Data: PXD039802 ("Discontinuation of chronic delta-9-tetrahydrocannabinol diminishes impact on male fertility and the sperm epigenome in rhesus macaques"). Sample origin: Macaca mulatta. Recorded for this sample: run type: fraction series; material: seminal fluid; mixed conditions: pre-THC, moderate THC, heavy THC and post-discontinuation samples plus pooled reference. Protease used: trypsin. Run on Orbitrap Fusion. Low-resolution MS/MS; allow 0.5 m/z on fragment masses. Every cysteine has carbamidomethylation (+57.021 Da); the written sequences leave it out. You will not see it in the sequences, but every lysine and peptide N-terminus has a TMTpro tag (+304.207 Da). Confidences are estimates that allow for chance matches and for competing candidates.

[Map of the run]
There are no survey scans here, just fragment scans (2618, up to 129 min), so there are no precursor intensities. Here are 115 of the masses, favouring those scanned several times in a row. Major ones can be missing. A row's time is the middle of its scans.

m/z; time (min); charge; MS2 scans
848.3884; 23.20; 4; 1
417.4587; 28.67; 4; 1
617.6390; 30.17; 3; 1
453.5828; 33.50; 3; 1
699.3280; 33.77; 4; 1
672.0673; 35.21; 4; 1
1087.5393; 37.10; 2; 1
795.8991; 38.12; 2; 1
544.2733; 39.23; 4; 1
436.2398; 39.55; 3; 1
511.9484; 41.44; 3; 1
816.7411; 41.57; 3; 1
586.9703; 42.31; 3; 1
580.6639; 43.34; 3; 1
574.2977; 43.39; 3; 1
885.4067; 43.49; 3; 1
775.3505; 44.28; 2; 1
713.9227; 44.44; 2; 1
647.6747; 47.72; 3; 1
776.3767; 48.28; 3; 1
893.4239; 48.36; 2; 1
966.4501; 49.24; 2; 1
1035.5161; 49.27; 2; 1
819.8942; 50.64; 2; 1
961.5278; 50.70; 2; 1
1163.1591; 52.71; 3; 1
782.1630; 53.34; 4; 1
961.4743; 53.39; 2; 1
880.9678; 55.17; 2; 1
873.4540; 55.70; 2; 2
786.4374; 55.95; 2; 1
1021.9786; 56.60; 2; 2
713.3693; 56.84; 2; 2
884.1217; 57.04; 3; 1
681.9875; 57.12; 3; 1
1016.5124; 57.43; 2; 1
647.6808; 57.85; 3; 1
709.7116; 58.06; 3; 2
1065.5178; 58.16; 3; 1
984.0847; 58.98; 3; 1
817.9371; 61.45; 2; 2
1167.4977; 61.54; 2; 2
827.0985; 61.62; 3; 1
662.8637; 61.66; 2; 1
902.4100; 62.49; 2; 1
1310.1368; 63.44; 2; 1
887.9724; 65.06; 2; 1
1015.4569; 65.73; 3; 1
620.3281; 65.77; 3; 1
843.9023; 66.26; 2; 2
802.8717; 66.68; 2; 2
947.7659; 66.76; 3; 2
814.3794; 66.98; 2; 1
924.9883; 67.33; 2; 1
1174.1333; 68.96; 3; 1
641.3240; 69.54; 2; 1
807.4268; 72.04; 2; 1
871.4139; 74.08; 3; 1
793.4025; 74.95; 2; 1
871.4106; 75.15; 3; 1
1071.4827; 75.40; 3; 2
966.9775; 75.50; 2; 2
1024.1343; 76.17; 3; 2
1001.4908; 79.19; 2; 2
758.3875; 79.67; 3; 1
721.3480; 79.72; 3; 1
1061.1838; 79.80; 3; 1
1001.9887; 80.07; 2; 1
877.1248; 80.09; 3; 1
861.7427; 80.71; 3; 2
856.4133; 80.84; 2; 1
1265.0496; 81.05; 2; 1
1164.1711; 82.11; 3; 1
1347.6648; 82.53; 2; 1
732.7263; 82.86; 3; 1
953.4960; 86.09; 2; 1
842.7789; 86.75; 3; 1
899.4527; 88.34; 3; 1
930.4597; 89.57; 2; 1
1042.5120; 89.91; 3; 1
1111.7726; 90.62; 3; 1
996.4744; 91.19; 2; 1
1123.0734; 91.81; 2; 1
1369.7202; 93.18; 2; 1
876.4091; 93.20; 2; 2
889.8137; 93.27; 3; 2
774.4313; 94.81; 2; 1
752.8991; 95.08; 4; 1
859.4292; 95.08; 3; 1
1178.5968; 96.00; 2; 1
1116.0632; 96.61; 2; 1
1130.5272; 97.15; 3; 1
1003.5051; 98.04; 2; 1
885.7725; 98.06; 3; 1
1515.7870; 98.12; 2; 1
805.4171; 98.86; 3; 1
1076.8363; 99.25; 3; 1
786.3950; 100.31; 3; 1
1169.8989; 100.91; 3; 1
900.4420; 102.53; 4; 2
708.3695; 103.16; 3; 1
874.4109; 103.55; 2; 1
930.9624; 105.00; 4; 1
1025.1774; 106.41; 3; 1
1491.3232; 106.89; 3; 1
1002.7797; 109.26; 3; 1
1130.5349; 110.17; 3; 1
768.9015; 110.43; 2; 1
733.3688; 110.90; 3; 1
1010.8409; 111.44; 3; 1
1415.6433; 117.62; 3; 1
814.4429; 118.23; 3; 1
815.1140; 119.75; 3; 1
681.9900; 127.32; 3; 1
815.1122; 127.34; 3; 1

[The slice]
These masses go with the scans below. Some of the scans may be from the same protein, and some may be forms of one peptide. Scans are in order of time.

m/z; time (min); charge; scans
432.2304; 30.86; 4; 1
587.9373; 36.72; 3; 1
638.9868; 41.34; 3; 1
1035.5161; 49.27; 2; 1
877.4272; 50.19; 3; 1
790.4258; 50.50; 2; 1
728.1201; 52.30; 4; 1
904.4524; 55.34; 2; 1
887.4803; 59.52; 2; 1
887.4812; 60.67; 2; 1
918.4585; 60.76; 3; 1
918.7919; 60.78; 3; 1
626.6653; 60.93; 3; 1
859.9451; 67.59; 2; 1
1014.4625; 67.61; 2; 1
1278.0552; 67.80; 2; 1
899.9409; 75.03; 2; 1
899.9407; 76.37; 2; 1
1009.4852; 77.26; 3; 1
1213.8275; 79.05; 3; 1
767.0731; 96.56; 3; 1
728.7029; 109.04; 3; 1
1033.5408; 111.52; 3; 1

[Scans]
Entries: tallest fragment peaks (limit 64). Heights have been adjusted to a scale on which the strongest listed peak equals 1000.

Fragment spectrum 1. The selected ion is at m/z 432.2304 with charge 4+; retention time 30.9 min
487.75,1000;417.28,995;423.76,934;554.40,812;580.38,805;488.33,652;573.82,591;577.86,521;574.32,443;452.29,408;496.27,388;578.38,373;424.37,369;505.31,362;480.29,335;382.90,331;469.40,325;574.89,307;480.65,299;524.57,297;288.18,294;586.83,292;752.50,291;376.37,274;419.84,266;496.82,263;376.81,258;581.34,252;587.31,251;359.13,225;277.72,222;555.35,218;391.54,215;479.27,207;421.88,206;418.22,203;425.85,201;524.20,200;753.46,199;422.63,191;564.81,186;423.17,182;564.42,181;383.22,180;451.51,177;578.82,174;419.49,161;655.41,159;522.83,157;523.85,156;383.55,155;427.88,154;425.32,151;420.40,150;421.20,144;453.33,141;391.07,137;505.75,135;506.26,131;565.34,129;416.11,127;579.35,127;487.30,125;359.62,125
Marked peaks: {"y2 +IR": 288.18, "y3 +E": 417.28, "y4 +H": 554.40, "y6 +PT": 752.50, "y6²⁺": 376.81, "y8²⁺ +EQ": 505.31, "y9²⁺ +H": 573.82, "y9³⁺": 382.90, "b1 +F": 452.29, "b2 +Q": 580.38, "b4²⁺ +HE": 423.76, "b5²⁺ +Q": 487.75, "b7²⁺ +PT": 586.83, "a1": 424.37, "y5 or b8²⁺": 655.41, "y3 M+1": 418.22, "b1 M+1": 453.33, "y4 M+1": 555.35, "b2 M+1": 581.34}
Hits:
1) FQHEQPTHEIR: 99%
From: Testis-specific serine/threonine-protein kinase 4 (EGK_18056, A0A8J8XDM6)

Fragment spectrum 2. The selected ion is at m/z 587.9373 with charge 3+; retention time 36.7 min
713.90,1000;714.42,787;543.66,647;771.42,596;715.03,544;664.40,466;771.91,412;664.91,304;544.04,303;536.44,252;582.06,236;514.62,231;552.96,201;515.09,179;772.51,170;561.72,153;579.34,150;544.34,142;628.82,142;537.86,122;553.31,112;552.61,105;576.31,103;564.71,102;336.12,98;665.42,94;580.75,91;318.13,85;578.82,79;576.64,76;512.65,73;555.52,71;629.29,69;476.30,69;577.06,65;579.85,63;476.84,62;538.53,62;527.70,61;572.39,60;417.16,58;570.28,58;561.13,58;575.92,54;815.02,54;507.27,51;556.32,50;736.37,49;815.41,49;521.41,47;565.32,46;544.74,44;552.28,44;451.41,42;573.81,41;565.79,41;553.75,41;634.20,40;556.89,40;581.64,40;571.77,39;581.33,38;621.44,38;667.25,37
Marked peaks: {"y3 +DSD": 336.12, "y6 +QAV": 634.20, "y10²⁺": 552.96, "b7²⁺": 564.71, "b8²⁺ +Q": 628.82, "b9²⁺ +A": 664.40, "b10²⁺ +V": 713.90, "b11²⁺ +D": 771.42, "y3-H2O": 318.13, "b12³⁺ or y10-H2O²⁺": 543.66, "prec-H2O³⁺": 582.06}
Hits:
1) HSEHAFDQAVDSD: 99%
From: Ectonucleoside triphosphate diphosphohydrolase 3 (ENTPD3, A0A5F7ZPG7)

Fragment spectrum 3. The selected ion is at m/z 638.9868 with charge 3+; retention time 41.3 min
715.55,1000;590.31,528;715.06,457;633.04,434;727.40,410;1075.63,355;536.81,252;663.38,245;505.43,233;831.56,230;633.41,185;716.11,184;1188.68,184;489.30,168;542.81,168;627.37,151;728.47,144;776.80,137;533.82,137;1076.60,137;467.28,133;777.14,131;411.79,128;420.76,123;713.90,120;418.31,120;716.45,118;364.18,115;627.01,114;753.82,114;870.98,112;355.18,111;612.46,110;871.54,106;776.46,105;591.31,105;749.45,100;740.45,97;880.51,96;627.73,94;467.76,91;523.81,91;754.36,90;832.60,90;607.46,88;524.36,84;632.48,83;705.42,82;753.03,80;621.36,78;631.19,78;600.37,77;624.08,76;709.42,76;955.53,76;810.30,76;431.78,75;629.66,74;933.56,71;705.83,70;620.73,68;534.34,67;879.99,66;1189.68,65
Marked peaks: {"y4": 489.30, "y5 +T": 590.31, "y6 +H": 727.40, "y7²⁺ +I": 420.76, "y8 +D": 955.53, "y9²⁺ +E": 542.81, "y10²⁺ +D": 600.37, "y12²⁺ +PN": 705.83, "b2 +LS": 505.43, "b5 +PND": 831.56, "b7 +ED": 1075.63, "b8 +I": 1188.68, "b9²⁺ +H": 663.38, "b10²⁺ +T": 713.90, "b13²⁺ +ANE": 870.98, "y6-H2O": 709.42, "y3 or b1": 418.31, "b11-H2O²⁺ or y13-H2O²⁺": 740.45, "b11²⁺ or y13²⁺": 749.45, "prec-H2O³⁺": 633.04, "y5 M+1": 591.31, "y6 M+1": 728.47, "b5 M+1": 832.60, "b7 M+1": 1076.60, "b8 M+1": 1189.68}
Hits:
1) LSPNDEDIHTANER: 99%
From: Argininosuccinate lyase (ASL, A0A5F7ZGB9)

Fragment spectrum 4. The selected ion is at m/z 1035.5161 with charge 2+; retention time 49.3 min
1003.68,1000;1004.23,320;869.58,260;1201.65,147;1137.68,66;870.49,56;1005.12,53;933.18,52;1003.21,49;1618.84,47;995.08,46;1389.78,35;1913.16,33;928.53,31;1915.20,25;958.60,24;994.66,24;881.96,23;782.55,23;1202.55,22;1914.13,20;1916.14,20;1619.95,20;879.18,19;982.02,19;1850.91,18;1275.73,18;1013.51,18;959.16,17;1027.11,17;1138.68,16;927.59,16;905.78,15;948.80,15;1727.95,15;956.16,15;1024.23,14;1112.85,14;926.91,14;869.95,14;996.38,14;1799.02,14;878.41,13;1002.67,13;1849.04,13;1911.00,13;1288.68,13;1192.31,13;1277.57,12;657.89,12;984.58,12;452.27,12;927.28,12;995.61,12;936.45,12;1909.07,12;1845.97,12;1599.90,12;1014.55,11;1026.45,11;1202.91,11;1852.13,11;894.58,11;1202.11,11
Marked peaks: {"y7": 782.55, "y8 +S": 869.58, "y12": 1389.78, "y14 +TQ": 1618.84, "b5": 958.60, "b7 +QD": 1201.65, "b8 +S": 1288.68, "b12": 1727.95, "y14 M+1": 1619.95}
Hits:
1) M[+15.9949]TQNYQDSPTLQAPR: 99%
From: Phosphatidylethanolamine binding protein 4 (PEBP4, F6S0N0)

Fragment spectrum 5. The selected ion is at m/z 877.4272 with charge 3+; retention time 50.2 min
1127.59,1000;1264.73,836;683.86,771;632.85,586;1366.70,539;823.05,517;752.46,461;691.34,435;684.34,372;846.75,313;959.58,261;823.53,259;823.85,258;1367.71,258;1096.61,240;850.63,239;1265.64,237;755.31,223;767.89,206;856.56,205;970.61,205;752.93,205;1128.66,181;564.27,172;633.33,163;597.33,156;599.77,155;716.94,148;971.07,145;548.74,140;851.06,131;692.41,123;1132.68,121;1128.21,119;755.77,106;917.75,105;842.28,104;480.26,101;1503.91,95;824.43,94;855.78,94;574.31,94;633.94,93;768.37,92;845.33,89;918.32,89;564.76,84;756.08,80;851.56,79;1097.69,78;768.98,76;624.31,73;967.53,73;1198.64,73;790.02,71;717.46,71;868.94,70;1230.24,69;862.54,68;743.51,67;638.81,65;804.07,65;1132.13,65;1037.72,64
Marked peaks: {"y8": 862.54, "y9 +P": 959.58, "y9²⁺": 480.26, "y11 +PA": 1127.59, "y11²⁺": 564.27, "y12 +A": 1198.64, "y12²⁺": 599.77, "y14 +PA": 1366.70, "y14²⁺": 683.86, "y16²⁺ +PA": 767.89, "y20²⁺": 970.61, "b3 +EQE": 691.34, "b7": 1096.61, "b9 +PA": 1264.73, "b9²⁺": 632.85, "b11²⁺ +PA": 716.94, "b12 +A": 1503.91, "b12²⁺": 752.46, "b12-H2O²⁺": 743.51, "b20-H2O²⁺": 1132.68, "b3 M+1": 692.41, "b7 M+1": 1097.69, "b9 M+1": 1265.64, "y14 M+1": 1367.71}
Hits:
1) EQEPPPNPAPAAPAPGEDDPSSR: 90%
From: alpha-1,2-Mannosidase (MAN1C1, A0A5K1V073)

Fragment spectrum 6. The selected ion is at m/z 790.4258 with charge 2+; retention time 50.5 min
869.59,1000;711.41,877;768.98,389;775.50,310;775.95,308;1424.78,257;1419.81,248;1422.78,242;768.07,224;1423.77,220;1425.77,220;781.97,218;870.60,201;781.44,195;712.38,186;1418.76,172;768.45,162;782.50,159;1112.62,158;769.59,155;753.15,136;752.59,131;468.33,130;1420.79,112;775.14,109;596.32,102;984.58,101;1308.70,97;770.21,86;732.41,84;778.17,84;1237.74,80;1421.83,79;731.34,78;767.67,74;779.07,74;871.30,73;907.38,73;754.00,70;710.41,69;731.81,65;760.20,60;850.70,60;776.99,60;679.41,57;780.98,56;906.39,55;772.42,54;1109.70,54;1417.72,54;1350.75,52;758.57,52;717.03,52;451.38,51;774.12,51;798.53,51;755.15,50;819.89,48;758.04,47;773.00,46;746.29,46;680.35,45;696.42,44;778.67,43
Relative to scan 4, this peptide measures about 490.18 Da lighter. Recurring here: scan 4's y7 and y8. Moved by the same mass: scan 4's b5 to 468.33 (b1 here), b7 to 711.41 (b3 here), b8 to 798.53 (b4 here), b12 to 1237.74 (b8 here).
Marked peaks: {"y7": 782.50, "y8 +S": 869.59, "y9 +D": 984.58, "y10 +Q": 1112.62, "b1 +Y": 468.33, "b2 +Q": 596.32, "b3 +D": 711.41, "b4 +S": 798.53, "b7 +PTL": 1109.70, "b8 +Q": 1237.74, "b9 +A": 1308.70, "b3 M+1": 712.38, "y8 M+1": 870.60}
Hits:
1) YQDSPTLQAPR: 99%
From: Phosphatidylethanolamine binding protein 4 (PEBP4, F6S0N0)

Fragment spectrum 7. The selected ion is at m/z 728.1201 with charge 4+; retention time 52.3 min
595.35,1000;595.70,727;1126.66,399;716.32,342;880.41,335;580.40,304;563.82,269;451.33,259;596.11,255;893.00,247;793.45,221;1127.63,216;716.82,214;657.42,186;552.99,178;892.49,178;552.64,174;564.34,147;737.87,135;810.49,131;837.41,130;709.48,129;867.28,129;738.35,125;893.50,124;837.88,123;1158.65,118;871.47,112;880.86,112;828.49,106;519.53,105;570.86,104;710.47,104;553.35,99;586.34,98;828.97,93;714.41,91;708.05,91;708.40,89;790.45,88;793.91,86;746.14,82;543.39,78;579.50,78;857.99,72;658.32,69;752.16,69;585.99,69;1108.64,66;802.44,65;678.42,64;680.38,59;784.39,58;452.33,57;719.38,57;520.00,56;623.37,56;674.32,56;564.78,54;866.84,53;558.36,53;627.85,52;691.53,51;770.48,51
Marked peaks: {"y6": 657.42, "y7 +L": 770.48, "y8 +T": 871.47, "b13²⁺": 828.49, "b13³⁺": 552.99, "b14³⁺ +Q": 595.35, "b20³⁺": 790.45, "b23³⁺ +AAQ": 880.41, "b2-H2O": 558.36, "b8²⁺ or y11²⁺": 563.82, "y17²⁺ or b14²⁺": 892.49, "y11 or b8": 1126.66, "y6 M+1": 658.32}
Hits:
1) RDGDGALHAACQVQPSATLDAAQPR: 95%
From: Superoxide dismutase [Cu-Zn] (SOD3, F7H9D9)

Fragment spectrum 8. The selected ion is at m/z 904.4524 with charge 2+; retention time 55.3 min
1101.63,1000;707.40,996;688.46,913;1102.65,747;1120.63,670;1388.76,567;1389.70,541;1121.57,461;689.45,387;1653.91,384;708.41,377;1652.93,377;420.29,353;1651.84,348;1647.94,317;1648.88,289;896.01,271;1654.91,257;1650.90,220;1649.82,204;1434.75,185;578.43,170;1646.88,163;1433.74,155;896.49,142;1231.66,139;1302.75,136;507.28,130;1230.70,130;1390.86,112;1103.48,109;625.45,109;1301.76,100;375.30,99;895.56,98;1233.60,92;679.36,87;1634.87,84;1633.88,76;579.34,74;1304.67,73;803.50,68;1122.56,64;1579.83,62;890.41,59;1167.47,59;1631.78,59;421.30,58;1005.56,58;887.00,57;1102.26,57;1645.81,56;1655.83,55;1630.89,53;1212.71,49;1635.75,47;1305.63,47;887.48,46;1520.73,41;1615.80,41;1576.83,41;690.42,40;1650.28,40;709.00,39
Marked peaks: {"y3 +SIR": 375.30, "y6 +LAE": 688.46, "y7 +D": 803.50, "y10 +PNS": 1101.63, "y11 +E": 1230.70, "y12 +A": 1301.76, "y13 +S": 1388.76, "b1 +D": 420.29, "b2 +S": 507.28, "b3 +A": 578.43, "b4 +E": 707.40, "b7 +PNS": 1005.56, "b8 +D": 1120.63, "b9 +L": 1233.60, "b10 +A": 1304.67, "b11 +E": 1433.74, "b12 +S": 1520.73, "b13 +I": 1633.88, "y11-H2O": 1212.71, "b13-H2O": 1615.80, "a4": 679.36, "prec-H2O²⁺": 895.56, "b1 M+1": 421.30, "b3 M+1": 579.34, "y6 M+1": 689.45, "b4 M+1": 708.41, "b8 M+1": 1121.57, "b10 M+1": 1305.63, "y13 M+1": 1389.70, "b13 M+1": 1634.87}
Hits:
1) DSAEPNSDLAESIR: 99%
From: Superoxide dismutase [Cu-Zn] (SOD3, F7H9D9)

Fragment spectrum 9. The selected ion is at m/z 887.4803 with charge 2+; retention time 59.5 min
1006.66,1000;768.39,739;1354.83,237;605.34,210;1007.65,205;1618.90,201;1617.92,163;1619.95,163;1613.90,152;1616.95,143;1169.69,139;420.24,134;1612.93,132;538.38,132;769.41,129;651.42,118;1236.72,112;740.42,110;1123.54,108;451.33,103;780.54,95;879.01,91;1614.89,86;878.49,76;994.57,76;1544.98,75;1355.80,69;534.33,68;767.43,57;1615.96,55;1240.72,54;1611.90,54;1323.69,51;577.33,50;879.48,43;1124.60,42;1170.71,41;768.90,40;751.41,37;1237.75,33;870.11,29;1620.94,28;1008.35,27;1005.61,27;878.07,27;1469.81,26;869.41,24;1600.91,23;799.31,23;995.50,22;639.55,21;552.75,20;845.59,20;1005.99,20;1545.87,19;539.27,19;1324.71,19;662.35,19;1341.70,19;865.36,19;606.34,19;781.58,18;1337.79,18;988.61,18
Marked peaks: {"y1 +K": 451.33, "y2 +S": 538.38, "y3 +L": 651.42, "y4 +E": 780.54, "y6 +PE": 1006.66, "y7 +Y": 1169.69, "y8 +A": 1240.72, "y9 +N": 1354.83, "b1 +D": 420.24, "b2 +N": 534.33, "b3 +A": 605.34, "b4 +Y": 768.39, "b6 +PE": 994.57, "b7 +E": 1123.54, "b8 +L": 1236.72, "b9 +S": 1323.69, "y6-H2O": 988.61, "b4-NH3": 751.41, "a3": 577.33, "a4": 740.42, "prec-H2O²⁺": 878.49, "y2 M+1": 539.27, "b3 M+1": 606.34, "y4 M+1": 781.58, "b6 M+1": 995.50, "y6 M+1": 1007.65, "b7 M+1": 1124.60, "y7 M+1": 1170.71, "b8 M+1": 1237.75, "b9 M+1": 1324.71, "y9 M+1": 1355.80}
Hits:
1) DNAYPEELSK: 99%
From: Beta-hexosaminidase (HEXB, A0A5F7ZGX4)

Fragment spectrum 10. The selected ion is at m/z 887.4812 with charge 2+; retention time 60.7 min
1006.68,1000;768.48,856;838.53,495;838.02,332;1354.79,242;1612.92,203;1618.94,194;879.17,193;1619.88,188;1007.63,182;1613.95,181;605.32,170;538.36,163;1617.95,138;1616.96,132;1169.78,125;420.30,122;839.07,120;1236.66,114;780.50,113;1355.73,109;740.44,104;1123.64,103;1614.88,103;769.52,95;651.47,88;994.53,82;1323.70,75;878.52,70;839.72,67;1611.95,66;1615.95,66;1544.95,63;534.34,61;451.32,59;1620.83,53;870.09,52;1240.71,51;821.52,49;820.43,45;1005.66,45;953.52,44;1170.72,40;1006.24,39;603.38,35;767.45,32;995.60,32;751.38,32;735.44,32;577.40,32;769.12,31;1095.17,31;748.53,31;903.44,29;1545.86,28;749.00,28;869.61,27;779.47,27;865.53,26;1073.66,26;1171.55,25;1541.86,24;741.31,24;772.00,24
The same precursor as scan 9. The peaks in common include scan 9's y1, y2, y3, y4, y6, y7, y8 and y9.
Marked peaks: {"y1 +K": 451.32, "y2 +S": 538.36, "y3 +L": 651.47, "y4 +E": 780.50, "y6 +PE": 1006.68, "y7 +Y": 1169.78, "y8 +A": 1240.71, "y9 +N": 1354.79, "b1 +D": 420.30, "b2 +N": 534.34, "b3 +A": 605.32, "b4 +Y": 768.48, "b5 +P": 865.53, "b6 +E": 994.53, "b7 +E": 1123.64, "b8 +L": 1236.66, "b9 +S": 1323.70, "b4-NH3": 751.38, "a3": 577.40, "a4": 740.44, "prec-H2O²⁺": 878.52, "b6 M+1": 995.60, "y6 M+1": 1007.63, "y7 M+1": 1170.72, "y9 M+1": 1355.73}
Hits:
1) DNAYPEELSK: 99%
From: Beta-hexosaminidase (HEXB, A0A5F7ZGX4)

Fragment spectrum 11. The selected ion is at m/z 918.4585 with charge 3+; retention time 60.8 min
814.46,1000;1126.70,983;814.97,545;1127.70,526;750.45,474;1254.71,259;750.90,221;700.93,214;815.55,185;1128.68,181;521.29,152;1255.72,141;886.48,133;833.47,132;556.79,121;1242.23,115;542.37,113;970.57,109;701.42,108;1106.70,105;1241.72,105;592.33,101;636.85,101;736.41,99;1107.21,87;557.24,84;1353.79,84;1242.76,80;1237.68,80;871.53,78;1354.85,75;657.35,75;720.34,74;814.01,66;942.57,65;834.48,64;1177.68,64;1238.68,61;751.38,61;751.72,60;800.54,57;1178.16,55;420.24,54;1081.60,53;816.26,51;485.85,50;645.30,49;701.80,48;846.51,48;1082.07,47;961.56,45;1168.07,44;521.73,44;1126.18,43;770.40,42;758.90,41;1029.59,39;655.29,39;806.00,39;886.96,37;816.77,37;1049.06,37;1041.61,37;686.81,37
Relative to scan 7, the neutral mass is about 156.10 Da lighter. Recurring here: that scan's y6, y7 and y8. Shifted by that mass, divided by the ion's charge: that scan's b13²⁺ to 750.45 (b12²⁺ here).
Marked peaks: {"y5": 542.37, "y6 +D": 657.35, "y7 +L": 770.40, "y8 +T": 871.53, "y10 +SA": 1029.59, "y11 +P": 1126.70, "y12 +Q": 1254.71, "y13 +V": 1353.79, "y21²⁺": 1081.60, "b1 +D": 420.24, "b3 +GD": 592.33, "b5 +GA": 720.34, "b6 +L": 833.47, "b7 +H": 970.57, "b7²⁺": 485.85, "b8 +A": 1041.61, "b8²⁺": 521.29, "b9²⁺ +A": 556.79, "b10²⁺ +C": 636.85, "b11²⁺ +Q": 700.93, "b12²⁺ +V": 750.45, "b13²⁺ +Q": 814.46, "b18²⁺": 1049.06, "b19²⁺ +D": 1106.70, "b21²⁺ +AA": 1177.68, "b22²⁺ +Q": 1241.72, "y12-NH3": 1237.68, "b6 M+1": 834.48, "y11 M+1": 1127.70, "y12-NH3 M+1": 1238.68, "y12 M+1": 1255.72, "y13 M+1": 1354.85}
Hits:
1) DGDGALHAACQVQPSATLDAAQPR: 99%
From: Superoxide dismutase [Cu-Zn] (SOD3, F7H9D9)

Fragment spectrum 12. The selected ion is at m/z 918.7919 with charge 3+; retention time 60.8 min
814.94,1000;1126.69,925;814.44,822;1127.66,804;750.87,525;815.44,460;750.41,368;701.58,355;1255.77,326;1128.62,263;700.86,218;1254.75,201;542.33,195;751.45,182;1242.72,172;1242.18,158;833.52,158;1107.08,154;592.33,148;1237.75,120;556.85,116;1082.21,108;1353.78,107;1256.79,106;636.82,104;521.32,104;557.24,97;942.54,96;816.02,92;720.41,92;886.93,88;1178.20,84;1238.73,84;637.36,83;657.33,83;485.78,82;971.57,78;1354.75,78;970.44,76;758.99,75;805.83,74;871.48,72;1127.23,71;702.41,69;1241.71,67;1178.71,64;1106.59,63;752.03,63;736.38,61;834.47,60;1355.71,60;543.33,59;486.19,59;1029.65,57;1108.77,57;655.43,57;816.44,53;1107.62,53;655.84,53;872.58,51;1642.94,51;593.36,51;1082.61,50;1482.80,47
Marked peaks: {"y5": 542.33, "y6 +D": 657.33, "y8 +TL": 871.48, "y9 +A": 942.54, "y10 +S": 1029.65, "y11 +P": 1126.69, "y12 +Q": 1254.75, "y13 +V": 1353.78, "b3 +DGD": 592.33, "b5 +GA": 720.41, "b6 +L": 833.52, "b7 +H": 970.44, "b7²⁺": 485.78, "b8²⁺ +A": 521.32, "b9²⁺ +A": 556.85, "b10²⁺ +C": 636.82, "b11²⁺ +Q": 700.86, "b12²⁺ +V": 750.41, "b13²⁺ +Q": 814.44, "b19²⁺": 1106.59, "b22²⁺ +AAQ": 1241.71, "b12-NH3": 1482.80, "y5 M+1": 543.33, "b3 M+1": 593.36, "b6 M+1": 834.47, "y8 M+1": 872.58, "y13 M+1": 1354.75}
Hits:
1) DGDGALHAACQVQPSATLDAAQPR at M+1: 70%
2) DGDGALHAACQVQ[+0.9840]PSATLDAAQPR: 10%
3) DGDGALHAACQ[+0.9840]VQPSATLDAAQPR: 5%
From: Superoxide dismutase [Cu-Zn] (SOD3, F7H9D9)

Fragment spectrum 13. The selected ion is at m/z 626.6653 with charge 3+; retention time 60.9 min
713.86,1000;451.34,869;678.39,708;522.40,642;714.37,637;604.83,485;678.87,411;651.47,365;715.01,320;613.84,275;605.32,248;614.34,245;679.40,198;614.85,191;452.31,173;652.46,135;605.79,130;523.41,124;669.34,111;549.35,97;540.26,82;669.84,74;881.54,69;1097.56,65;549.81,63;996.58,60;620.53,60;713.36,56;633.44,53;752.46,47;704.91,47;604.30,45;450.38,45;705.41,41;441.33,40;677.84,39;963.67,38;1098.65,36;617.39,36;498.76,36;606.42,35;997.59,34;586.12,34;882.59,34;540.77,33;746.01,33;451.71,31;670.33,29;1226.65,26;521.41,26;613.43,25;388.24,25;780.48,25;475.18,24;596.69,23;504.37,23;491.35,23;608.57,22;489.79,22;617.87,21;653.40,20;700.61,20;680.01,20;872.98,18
Marked peaks: no ion series assigned
Hits: unknown

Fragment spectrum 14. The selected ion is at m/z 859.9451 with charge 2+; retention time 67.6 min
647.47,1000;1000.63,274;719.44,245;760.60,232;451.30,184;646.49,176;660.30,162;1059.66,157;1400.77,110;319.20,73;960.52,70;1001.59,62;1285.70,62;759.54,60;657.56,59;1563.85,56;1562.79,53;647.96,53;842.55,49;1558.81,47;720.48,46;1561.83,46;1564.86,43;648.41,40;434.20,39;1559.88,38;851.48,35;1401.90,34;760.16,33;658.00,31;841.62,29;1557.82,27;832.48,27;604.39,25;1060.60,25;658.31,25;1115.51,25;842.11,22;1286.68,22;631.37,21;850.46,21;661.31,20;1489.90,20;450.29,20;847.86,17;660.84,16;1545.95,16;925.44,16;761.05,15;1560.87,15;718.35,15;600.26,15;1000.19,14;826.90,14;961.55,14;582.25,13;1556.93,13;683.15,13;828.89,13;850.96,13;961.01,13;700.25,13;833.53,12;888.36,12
Marked peaks: {"y3 +SGR": 319.20, "y6 +PED": 660.30, "y7 +V": 759.54, "y9 +LQ": 1000.63, "y10 +D": 1115.51, "b3 +EGL": 604.39, "b4 +D": 719.44, "b5 +L": 832.48, "b6 +Q": 960.52, "b7 +V": 1059.66, "b10 +PED": 1400.77, "b4 M+1": 720.48, "b5 M+1": 833.53, "y9 M+1": 1001.59, "b7 M+1": 1060.60, "b10 M+1": 1401.90}
Hits:
1) EGLDLQVPEDSGR: 99%
From: Beta-catenin-interacting protein 1 (CLSTN1, F7HLC1)

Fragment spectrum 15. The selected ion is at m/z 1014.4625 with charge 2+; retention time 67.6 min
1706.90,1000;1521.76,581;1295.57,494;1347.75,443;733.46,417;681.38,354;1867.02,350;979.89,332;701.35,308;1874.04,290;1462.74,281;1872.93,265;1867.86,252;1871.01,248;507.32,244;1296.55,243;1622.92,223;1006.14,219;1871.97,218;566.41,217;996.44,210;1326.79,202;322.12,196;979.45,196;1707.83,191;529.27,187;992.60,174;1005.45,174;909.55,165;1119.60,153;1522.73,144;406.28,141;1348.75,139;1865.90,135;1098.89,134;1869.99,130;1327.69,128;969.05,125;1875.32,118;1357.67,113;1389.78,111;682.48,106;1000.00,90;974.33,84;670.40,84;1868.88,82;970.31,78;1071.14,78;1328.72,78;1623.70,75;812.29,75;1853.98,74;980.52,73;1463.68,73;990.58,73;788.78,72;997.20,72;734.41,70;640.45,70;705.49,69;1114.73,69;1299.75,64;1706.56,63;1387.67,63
Marked peaks: {"y2 +FR": 322.12, "y4 +ED": 566.41, "y5 +D": 681.38, "y7 +LD": 909.55, "y10 +PCE": 1295.57, "y12 +PE": 1521.76, "y13 +T": 1622.92, "b1 +T": 406.28, "b2 +T": 507.32, "b4 +PE": 733.46, "b6 +PC": 990.58, "b7 +E": 1119.60, "b9 +LD": 1347.75, "b10 +D": 1462.74, "b12 +ED": 1706.90, "b13 +F": 1853.98, "a4": 705.49, "prec-H2O²⁺": 1005.45, "y5 M+1": 682.48, "b4 M+1": 734.41, "y10 M+1": 1296.55, "b9 M+1": 1348.75, "b10 M+1": 1463.68, "y12 M+1": 1522.73, "b12 M+1": 1707.83}
Hits:
1) TTPEPCELDDEDFR: 99%
From: Monocyte differentiation antigen CD14 (EGK_16922, G7MUY7)

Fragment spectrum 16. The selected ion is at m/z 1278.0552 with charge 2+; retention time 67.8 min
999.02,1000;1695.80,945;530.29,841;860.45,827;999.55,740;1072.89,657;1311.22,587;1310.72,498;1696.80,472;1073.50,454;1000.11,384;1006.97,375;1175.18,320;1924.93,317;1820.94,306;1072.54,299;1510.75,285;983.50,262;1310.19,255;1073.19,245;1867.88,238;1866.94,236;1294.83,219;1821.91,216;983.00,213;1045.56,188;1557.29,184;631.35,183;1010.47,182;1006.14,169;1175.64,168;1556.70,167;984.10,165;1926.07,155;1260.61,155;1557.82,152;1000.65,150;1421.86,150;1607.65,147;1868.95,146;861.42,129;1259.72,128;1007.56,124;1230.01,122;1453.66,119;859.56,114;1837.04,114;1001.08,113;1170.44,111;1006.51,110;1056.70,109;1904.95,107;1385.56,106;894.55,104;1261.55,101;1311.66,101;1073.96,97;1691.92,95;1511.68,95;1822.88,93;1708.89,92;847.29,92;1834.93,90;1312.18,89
Marked peaks: {"y4": 530.29, "y8": 1010.47, "y9 +C": 1170.44, "y11 +PW": 1453.66, "y12 +G": 1510.75, "y14 +GQ": 1695.80, "y16 +ND": 1924.93, "b3 +NPD": 631.35, "b5 +ND": 860.45, "b7 +GQ": 1045.56, "b12": 1708.89, "b5 M+1": 861.42, "y12 M+1": 1511.68, "y14 M+1": 1696.80, "y16 M+1": 1926.07}
Hits:
1) NPDNDGQGPWCYTTDPEER: 90%
From: Plasminogen (PLG, P12545)

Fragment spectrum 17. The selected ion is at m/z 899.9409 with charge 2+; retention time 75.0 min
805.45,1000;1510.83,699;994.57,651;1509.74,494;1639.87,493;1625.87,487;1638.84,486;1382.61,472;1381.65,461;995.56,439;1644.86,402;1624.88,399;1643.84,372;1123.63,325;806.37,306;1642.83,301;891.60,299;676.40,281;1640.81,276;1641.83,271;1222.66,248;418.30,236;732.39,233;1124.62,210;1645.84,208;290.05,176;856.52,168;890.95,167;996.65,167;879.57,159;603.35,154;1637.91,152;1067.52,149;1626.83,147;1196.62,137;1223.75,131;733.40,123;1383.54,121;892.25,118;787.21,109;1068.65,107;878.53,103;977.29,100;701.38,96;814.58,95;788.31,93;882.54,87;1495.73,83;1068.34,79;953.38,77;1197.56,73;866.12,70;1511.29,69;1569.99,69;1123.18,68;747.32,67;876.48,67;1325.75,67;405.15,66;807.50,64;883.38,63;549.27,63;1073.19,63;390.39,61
Marked peaks: {"y2 +DR": 290.05, "y3 +D": 405.15, "y6 +VTA": 676.40, "y7 +E": 805.45, "y9 +FD": 1067.52, "y10 +E": 1196.62, "y12 +GQ": 1381.65, "b1 +L": 418.30, "b3 +GQ": 603.35, "b4 +E": 732.39, "b5 +F": 879.57, "b6 +D": 994.57, "b7 +E": 1123.63, "b8 +V": 1222.66, "b11 +TAD": 1509.74, "b12 +D": 1624.88, "a1": 390.39, "prec-H2O²⁺": 890.95, "b4 M+1": 733.40, "y7 M+1": 806.37, "b6 M+1": 995.56, "y9 M+1": 1068.34, "b7 M+1": 1124.62, "y10 M+1": 1197.56, "b8 M+1": 1223.75, "y12 M+1": 1382.61, "b12 M+1": 1625.87}
Hits:
1) LGQEFDEVTADDR: 99%
From: Fatty acid binding protein 4 (FABP4, F7GLY0)

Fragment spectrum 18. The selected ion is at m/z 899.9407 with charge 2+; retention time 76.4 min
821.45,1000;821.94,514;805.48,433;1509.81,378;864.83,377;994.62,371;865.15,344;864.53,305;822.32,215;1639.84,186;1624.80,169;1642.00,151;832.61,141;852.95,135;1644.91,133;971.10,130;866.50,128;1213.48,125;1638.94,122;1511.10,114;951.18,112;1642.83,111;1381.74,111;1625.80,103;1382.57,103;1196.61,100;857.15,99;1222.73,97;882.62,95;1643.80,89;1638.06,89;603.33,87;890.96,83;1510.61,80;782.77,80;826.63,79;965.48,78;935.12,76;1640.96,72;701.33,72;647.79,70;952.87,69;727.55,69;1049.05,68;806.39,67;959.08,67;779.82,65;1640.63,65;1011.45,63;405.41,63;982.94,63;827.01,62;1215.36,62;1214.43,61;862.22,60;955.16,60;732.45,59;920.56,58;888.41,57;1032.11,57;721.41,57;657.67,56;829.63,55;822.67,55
Same precursor as scan 17. Shared peaks include scan 17's b6, b8, b11, b12, y3, y7, y10 and y12.
Marked peaks: {"y3 +DDR": 405.41, "y7": 805.48, "y8 +D": 920.56, "y10 +EF": 1196.61, "y12 +GQ": 1381.74, "b3 +LGQ": 603.33, "b4 +E": 732.45, "b6 +FD": 994.62, "b8 +EV": 1222.73, "b11 +TAD": 1509.81, "b12 +D": 1624.80, "prec-H2O²⁺": 890.96, "y7 M+1": 806.39, "y12 M+1": 1382.57, "b12 M+1": 1625.80}
Hits:
1) LGQEFDEVTADDR: 99%
From: Fatty acid binding protein 4 (FABP4, F7GLY0)

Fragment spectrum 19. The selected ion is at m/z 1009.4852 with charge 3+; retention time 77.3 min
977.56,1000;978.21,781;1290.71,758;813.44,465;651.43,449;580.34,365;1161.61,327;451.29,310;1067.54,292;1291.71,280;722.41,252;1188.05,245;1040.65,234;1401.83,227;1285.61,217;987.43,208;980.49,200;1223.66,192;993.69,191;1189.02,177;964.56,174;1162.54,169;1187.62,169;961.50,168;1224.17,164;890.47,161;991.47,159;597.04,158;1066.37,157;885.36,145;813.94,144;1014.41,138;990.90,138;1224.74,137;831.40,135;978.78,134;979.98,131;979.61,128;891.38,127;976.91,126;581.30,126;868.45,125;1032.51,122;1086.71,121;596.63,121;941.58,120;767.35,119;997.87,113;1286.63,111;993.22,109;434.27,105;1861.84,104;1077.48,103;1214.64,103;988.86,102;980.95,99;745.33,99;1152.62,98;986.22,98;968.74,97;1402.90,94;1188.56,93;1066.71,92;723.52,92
Marked peaks: {"y1 +K": 451.29, "y2 +E": 580.34, "y3 +A": 651.43, "y4 +A": 722.41, "y6 +EE": 980.49, "y13²⁺": 868.45, "y15²⁺ +EE": 997.87, "b1 +E": 434.27, "b5": 890.47, "b6 +A": 961.50, "b7 +A": 1032.51, "b8 +E": 1161.61, "b9 +E": 1290.71, "b18²⁺": 1152.62, "b19²⁺ +A": 1188.05, "b20²⁺ +A": 1223.66, "b20-H2O²⁺": 1214.64, "b7-H2O or b16-H2O²⁺": 1014.41, "y2 M+1": 581.30, "y4 M+1": 723.52, "b8 M+1": 1162.54, "b9 M+1": 1291.71}
Hits:
1) EPTEEAAEEPVEEATEEEAAEK at M+1: 99%
From: Cancer/testis antigen family 47 member B1 (CT47B1, A0A5F8A9H1)

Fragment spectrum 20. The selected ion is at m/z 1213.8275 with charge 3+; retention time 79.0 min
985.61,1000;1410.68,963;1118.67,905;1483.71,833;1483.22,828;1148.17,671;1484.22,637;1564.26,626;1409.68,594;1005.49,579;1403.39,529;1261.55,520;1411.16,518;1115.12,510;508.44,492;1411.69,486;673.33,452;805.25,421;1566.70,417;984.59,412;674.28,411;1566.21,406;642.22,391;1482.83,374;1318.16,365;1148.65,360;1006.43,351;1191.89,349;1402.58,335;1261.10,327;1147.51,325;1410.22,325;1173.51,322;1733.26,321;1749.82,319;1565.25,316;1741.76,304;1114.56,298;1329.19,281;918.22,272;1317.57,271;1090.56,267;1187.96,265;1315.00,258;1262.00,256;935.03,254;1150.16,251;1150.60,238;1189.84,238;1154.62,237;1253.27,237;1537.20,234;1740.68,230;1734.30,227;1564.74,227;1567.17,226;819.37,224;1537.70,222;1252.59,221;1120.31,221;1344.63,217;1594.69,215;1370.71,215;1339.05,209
Marked peaks: {"y2 +GK": 508.44, "y8": 1173.51, "y16²⁺": 1148.17, "y18²⁺ +PE": 1261.10, "y19²⁺ +I": 1317.57, "b5": 1005.49, "b6 +I": 1118.67, "b8 +PE": 1344.63, "b22²⁺": 1566.21, "a6": 1090.56, "b5 M+1": 1006.43}
Hits:
1) FDYCDIPECEDECMHCSGENYDGK at M+1: 40%
2) FDYCDIPECEDECMHCSGEN[+0.9840]YDGK: 10%
3) another sequence or form: 50%
Either deamidation, or the instrument picked a heavier isotope.
From: Plasminogen (PLG, P12545), if the peptide is right

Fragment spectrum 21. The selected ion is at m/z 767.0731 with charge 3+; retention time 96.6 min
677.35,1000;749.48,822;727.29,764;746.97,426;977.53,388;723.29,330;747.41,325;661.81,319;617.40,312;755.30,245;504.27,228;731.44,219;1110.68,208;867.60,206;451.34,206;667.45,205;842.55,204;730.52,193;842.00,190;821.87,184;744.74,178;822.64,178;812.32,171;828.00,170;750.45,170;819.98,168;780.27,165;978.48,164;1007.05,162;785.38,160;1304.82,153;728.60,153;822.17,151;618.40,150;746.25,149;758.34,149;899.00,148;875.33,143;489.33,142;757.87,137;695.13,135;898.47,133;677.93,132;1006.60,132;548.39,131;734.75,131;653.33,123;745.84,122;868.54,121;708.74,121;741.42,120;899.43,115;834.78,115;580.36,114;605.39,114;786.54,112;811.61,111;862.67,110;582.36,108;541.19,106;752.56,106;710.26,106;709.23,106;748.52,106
Marked peaks: {"y4": 504.27, "y5 +I": 617.40, "y6 +L": 730.52, "y7 +H": 867.60, "y9 +DQ": 1110.68, "y10²⁺ +V": 605.39, "y11²⁺ +L": 661.81, "b6": 977.53, "b11²⁺": 785.38, "b15²⁺": 1006.60, "b9 or y11-H2O": 1304.82, "y7 M+1": 868.54, "b6 M+1": 978.48}
Hits:
1) VVDDEDLVDQHLISELR: 99%
From: Coiled-coil domain-containing protein 80 (EGK_11290, G7MKB2)

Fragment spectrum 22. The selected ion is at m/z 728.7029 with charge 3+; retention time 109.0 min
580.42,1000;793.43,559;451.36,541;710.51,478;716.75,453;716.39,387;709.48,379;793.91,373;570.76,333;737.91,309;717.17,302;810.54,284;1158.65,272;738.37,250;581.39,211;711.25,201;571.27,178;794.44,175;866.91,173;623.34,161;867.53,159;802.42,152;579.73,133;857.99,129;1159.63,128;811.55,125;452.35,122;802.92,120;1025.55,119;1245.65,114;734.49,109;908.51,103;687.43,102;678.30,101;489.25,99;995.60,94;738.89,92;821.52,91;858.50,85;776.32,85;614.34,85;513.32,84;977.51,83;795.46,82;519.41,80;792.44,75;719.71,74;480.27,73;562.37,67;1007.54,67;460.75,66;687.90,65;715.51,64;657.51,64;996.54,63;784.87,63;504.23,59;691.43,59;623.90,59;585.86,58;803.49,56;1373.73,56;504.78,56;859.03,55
Marked peaks: no ion series assigned
Hits: no confident match

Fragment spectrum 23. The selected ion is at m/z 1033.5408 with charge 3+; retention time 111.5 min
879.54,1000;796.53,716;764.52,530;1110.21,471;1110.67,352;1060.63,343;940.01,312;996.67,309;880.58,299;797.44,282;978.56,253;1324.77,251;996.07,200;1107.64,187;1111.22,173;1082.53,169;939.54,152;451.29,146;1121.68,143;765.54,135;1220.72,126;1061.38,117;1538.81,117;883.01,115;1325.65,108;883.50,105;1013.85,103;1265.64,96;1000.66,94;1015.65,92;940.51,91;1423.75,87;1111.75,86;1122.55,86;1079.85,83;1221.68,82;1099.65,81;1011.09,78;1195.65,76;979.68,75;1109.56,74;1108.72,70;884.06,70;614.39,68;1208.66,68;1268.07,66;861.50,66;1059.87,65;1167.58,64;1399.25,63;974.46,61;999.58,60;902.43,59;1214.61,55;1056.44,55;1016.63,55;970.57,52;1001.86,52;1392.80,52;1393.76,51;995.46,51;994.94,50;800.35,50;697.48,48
Marked peaks: {"y1 +K": 451.29, "y4 +PDT": 764.52, "y5 +D": 879.54, "y6 +V": 978.56, "y7 +E": 1107.64, "y8 +I": 1220.72, "b3 +DNY": 697.48, "b7": 1121.68, "b8 +S": 1208.66, "b10 +AL": 1392.80, "b13²⁺ +DQE": 883.01, "b14²⁺ +I": 939.54, "b15²⁺ +I": 996.07, "b16²⁺ +E": 1060.63, "b17²⁺ +V": 1110.21, "b18²⁺ +D": 1167.58, "y5-H2O": 861.50, "y4 M+1": 765.54, "y5 M+1": 880.58, "y6 M+1": 979.68, "y7 M+1": 1108.72, "b7 M+1": 1122.55, "y8 M+1": 1221.68, "b10 M+1": 1393.76}
Hits:
1) DNYVPEVSALDQEIIEVDPDTK at M+1: 85%
2) DDYVPEVSALDQEIIEVDPDTK: 5%
Another sequence also explains some of the peaks.

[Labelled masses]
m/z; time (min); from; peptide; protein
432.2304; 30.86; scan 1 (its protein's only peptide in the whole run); FQHEQPTHEIR; Testis-specific serine/threonine-protein kinase 4 (A0A8J8XDM6) (rests on one peptide)
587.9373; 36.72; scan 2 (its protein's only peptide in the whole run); HSEHAFDQAVDSD; ENTPD3 (rests on one peptide)
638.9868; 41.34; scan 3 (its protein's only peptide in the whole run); LSPNDEDIHTANER; ASL (rests on one peptide)
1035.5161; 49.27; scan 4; M[+15.9949]TQNYQDSPTLQAPR; PEBP4
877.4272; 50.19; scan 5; EQEPPPNPAPAAPAPGEDDPSSR; MAN1C1
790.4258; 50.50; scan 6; YQDSPTLQAPR; PEBP4
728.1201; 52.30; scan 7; RDGDGALHAACQVQPSATLDAAQPR; SOD3
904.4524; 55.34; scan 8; DSAEPNSDLAESIR; SOD3
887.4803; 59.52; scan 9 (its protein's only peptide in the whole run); DNAYPEELSK; HEXB (rests on one peptide)
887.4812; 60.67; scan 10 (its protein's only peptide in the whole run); DNAYPEELSK; HEXB (rests on one peptide)
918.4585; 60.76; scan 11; DGDGALHAACQVQPSATLDAAQPR; SOD3
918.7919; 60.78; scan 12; DGDGALHAACQVQPSATLDAAQPR at M+1 (modification uncertain); SOD3
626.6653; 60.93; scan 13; unassigned; -
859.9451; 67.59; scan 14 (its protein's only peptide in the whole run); EGLDLQVPEDSGR; CLSTN1 (rests on one peptide)
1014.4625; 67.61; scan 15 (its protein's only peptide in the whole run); TTPEPCELDDEDFR; Monocyte differentiation antigen CD14 (G7MUY7) (rests on one peptide)
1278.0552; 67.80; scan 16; NPDNDGQGPWCYTTDPEER; PLG
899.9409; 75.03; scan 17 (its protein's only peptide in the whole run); LGQEFDEVTADDR; FABP4 (rests on one peptide)
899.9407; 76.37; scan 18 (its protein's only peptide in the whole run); LGQEFDEVTADDR; FABP4 (rests on one peptide)
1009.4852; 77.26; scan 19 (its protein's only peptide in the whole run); EPTEEAAEEPVEEATEEEAAEK at M+1; CT47B1 (rests on one peptide)
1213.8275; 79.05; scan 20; FDYCDIPECEDECMHCSGENYDGK at M+1 (only a guess); PLG, if the peptide is right
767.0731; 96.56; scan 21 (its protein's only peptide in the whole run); VVDDEDLVDQHLISELR; Coiled-coil domain-containing protein 80 (G7MKB2) (rests on one peptide)
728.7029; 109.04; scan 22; unassigned; -
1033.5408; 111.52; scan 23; DNYVPEVSALDQEIIEVDPDTK at M+1; -

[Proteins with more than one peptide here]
- Scans 4 and 6: 2 peptides of Phosphatidylethanolamine binding protein 4 (PEBP4, F6S0N0). These scans cover residues 196-210 of its 223 residues.
- Scans 7, 8, 11 and 12: 3 peptides of Superoxide dismutase [Cu-Zn] (SOD3, F7H9D9). These scans cover residues 23-36 and 53-77 of its 240 residues.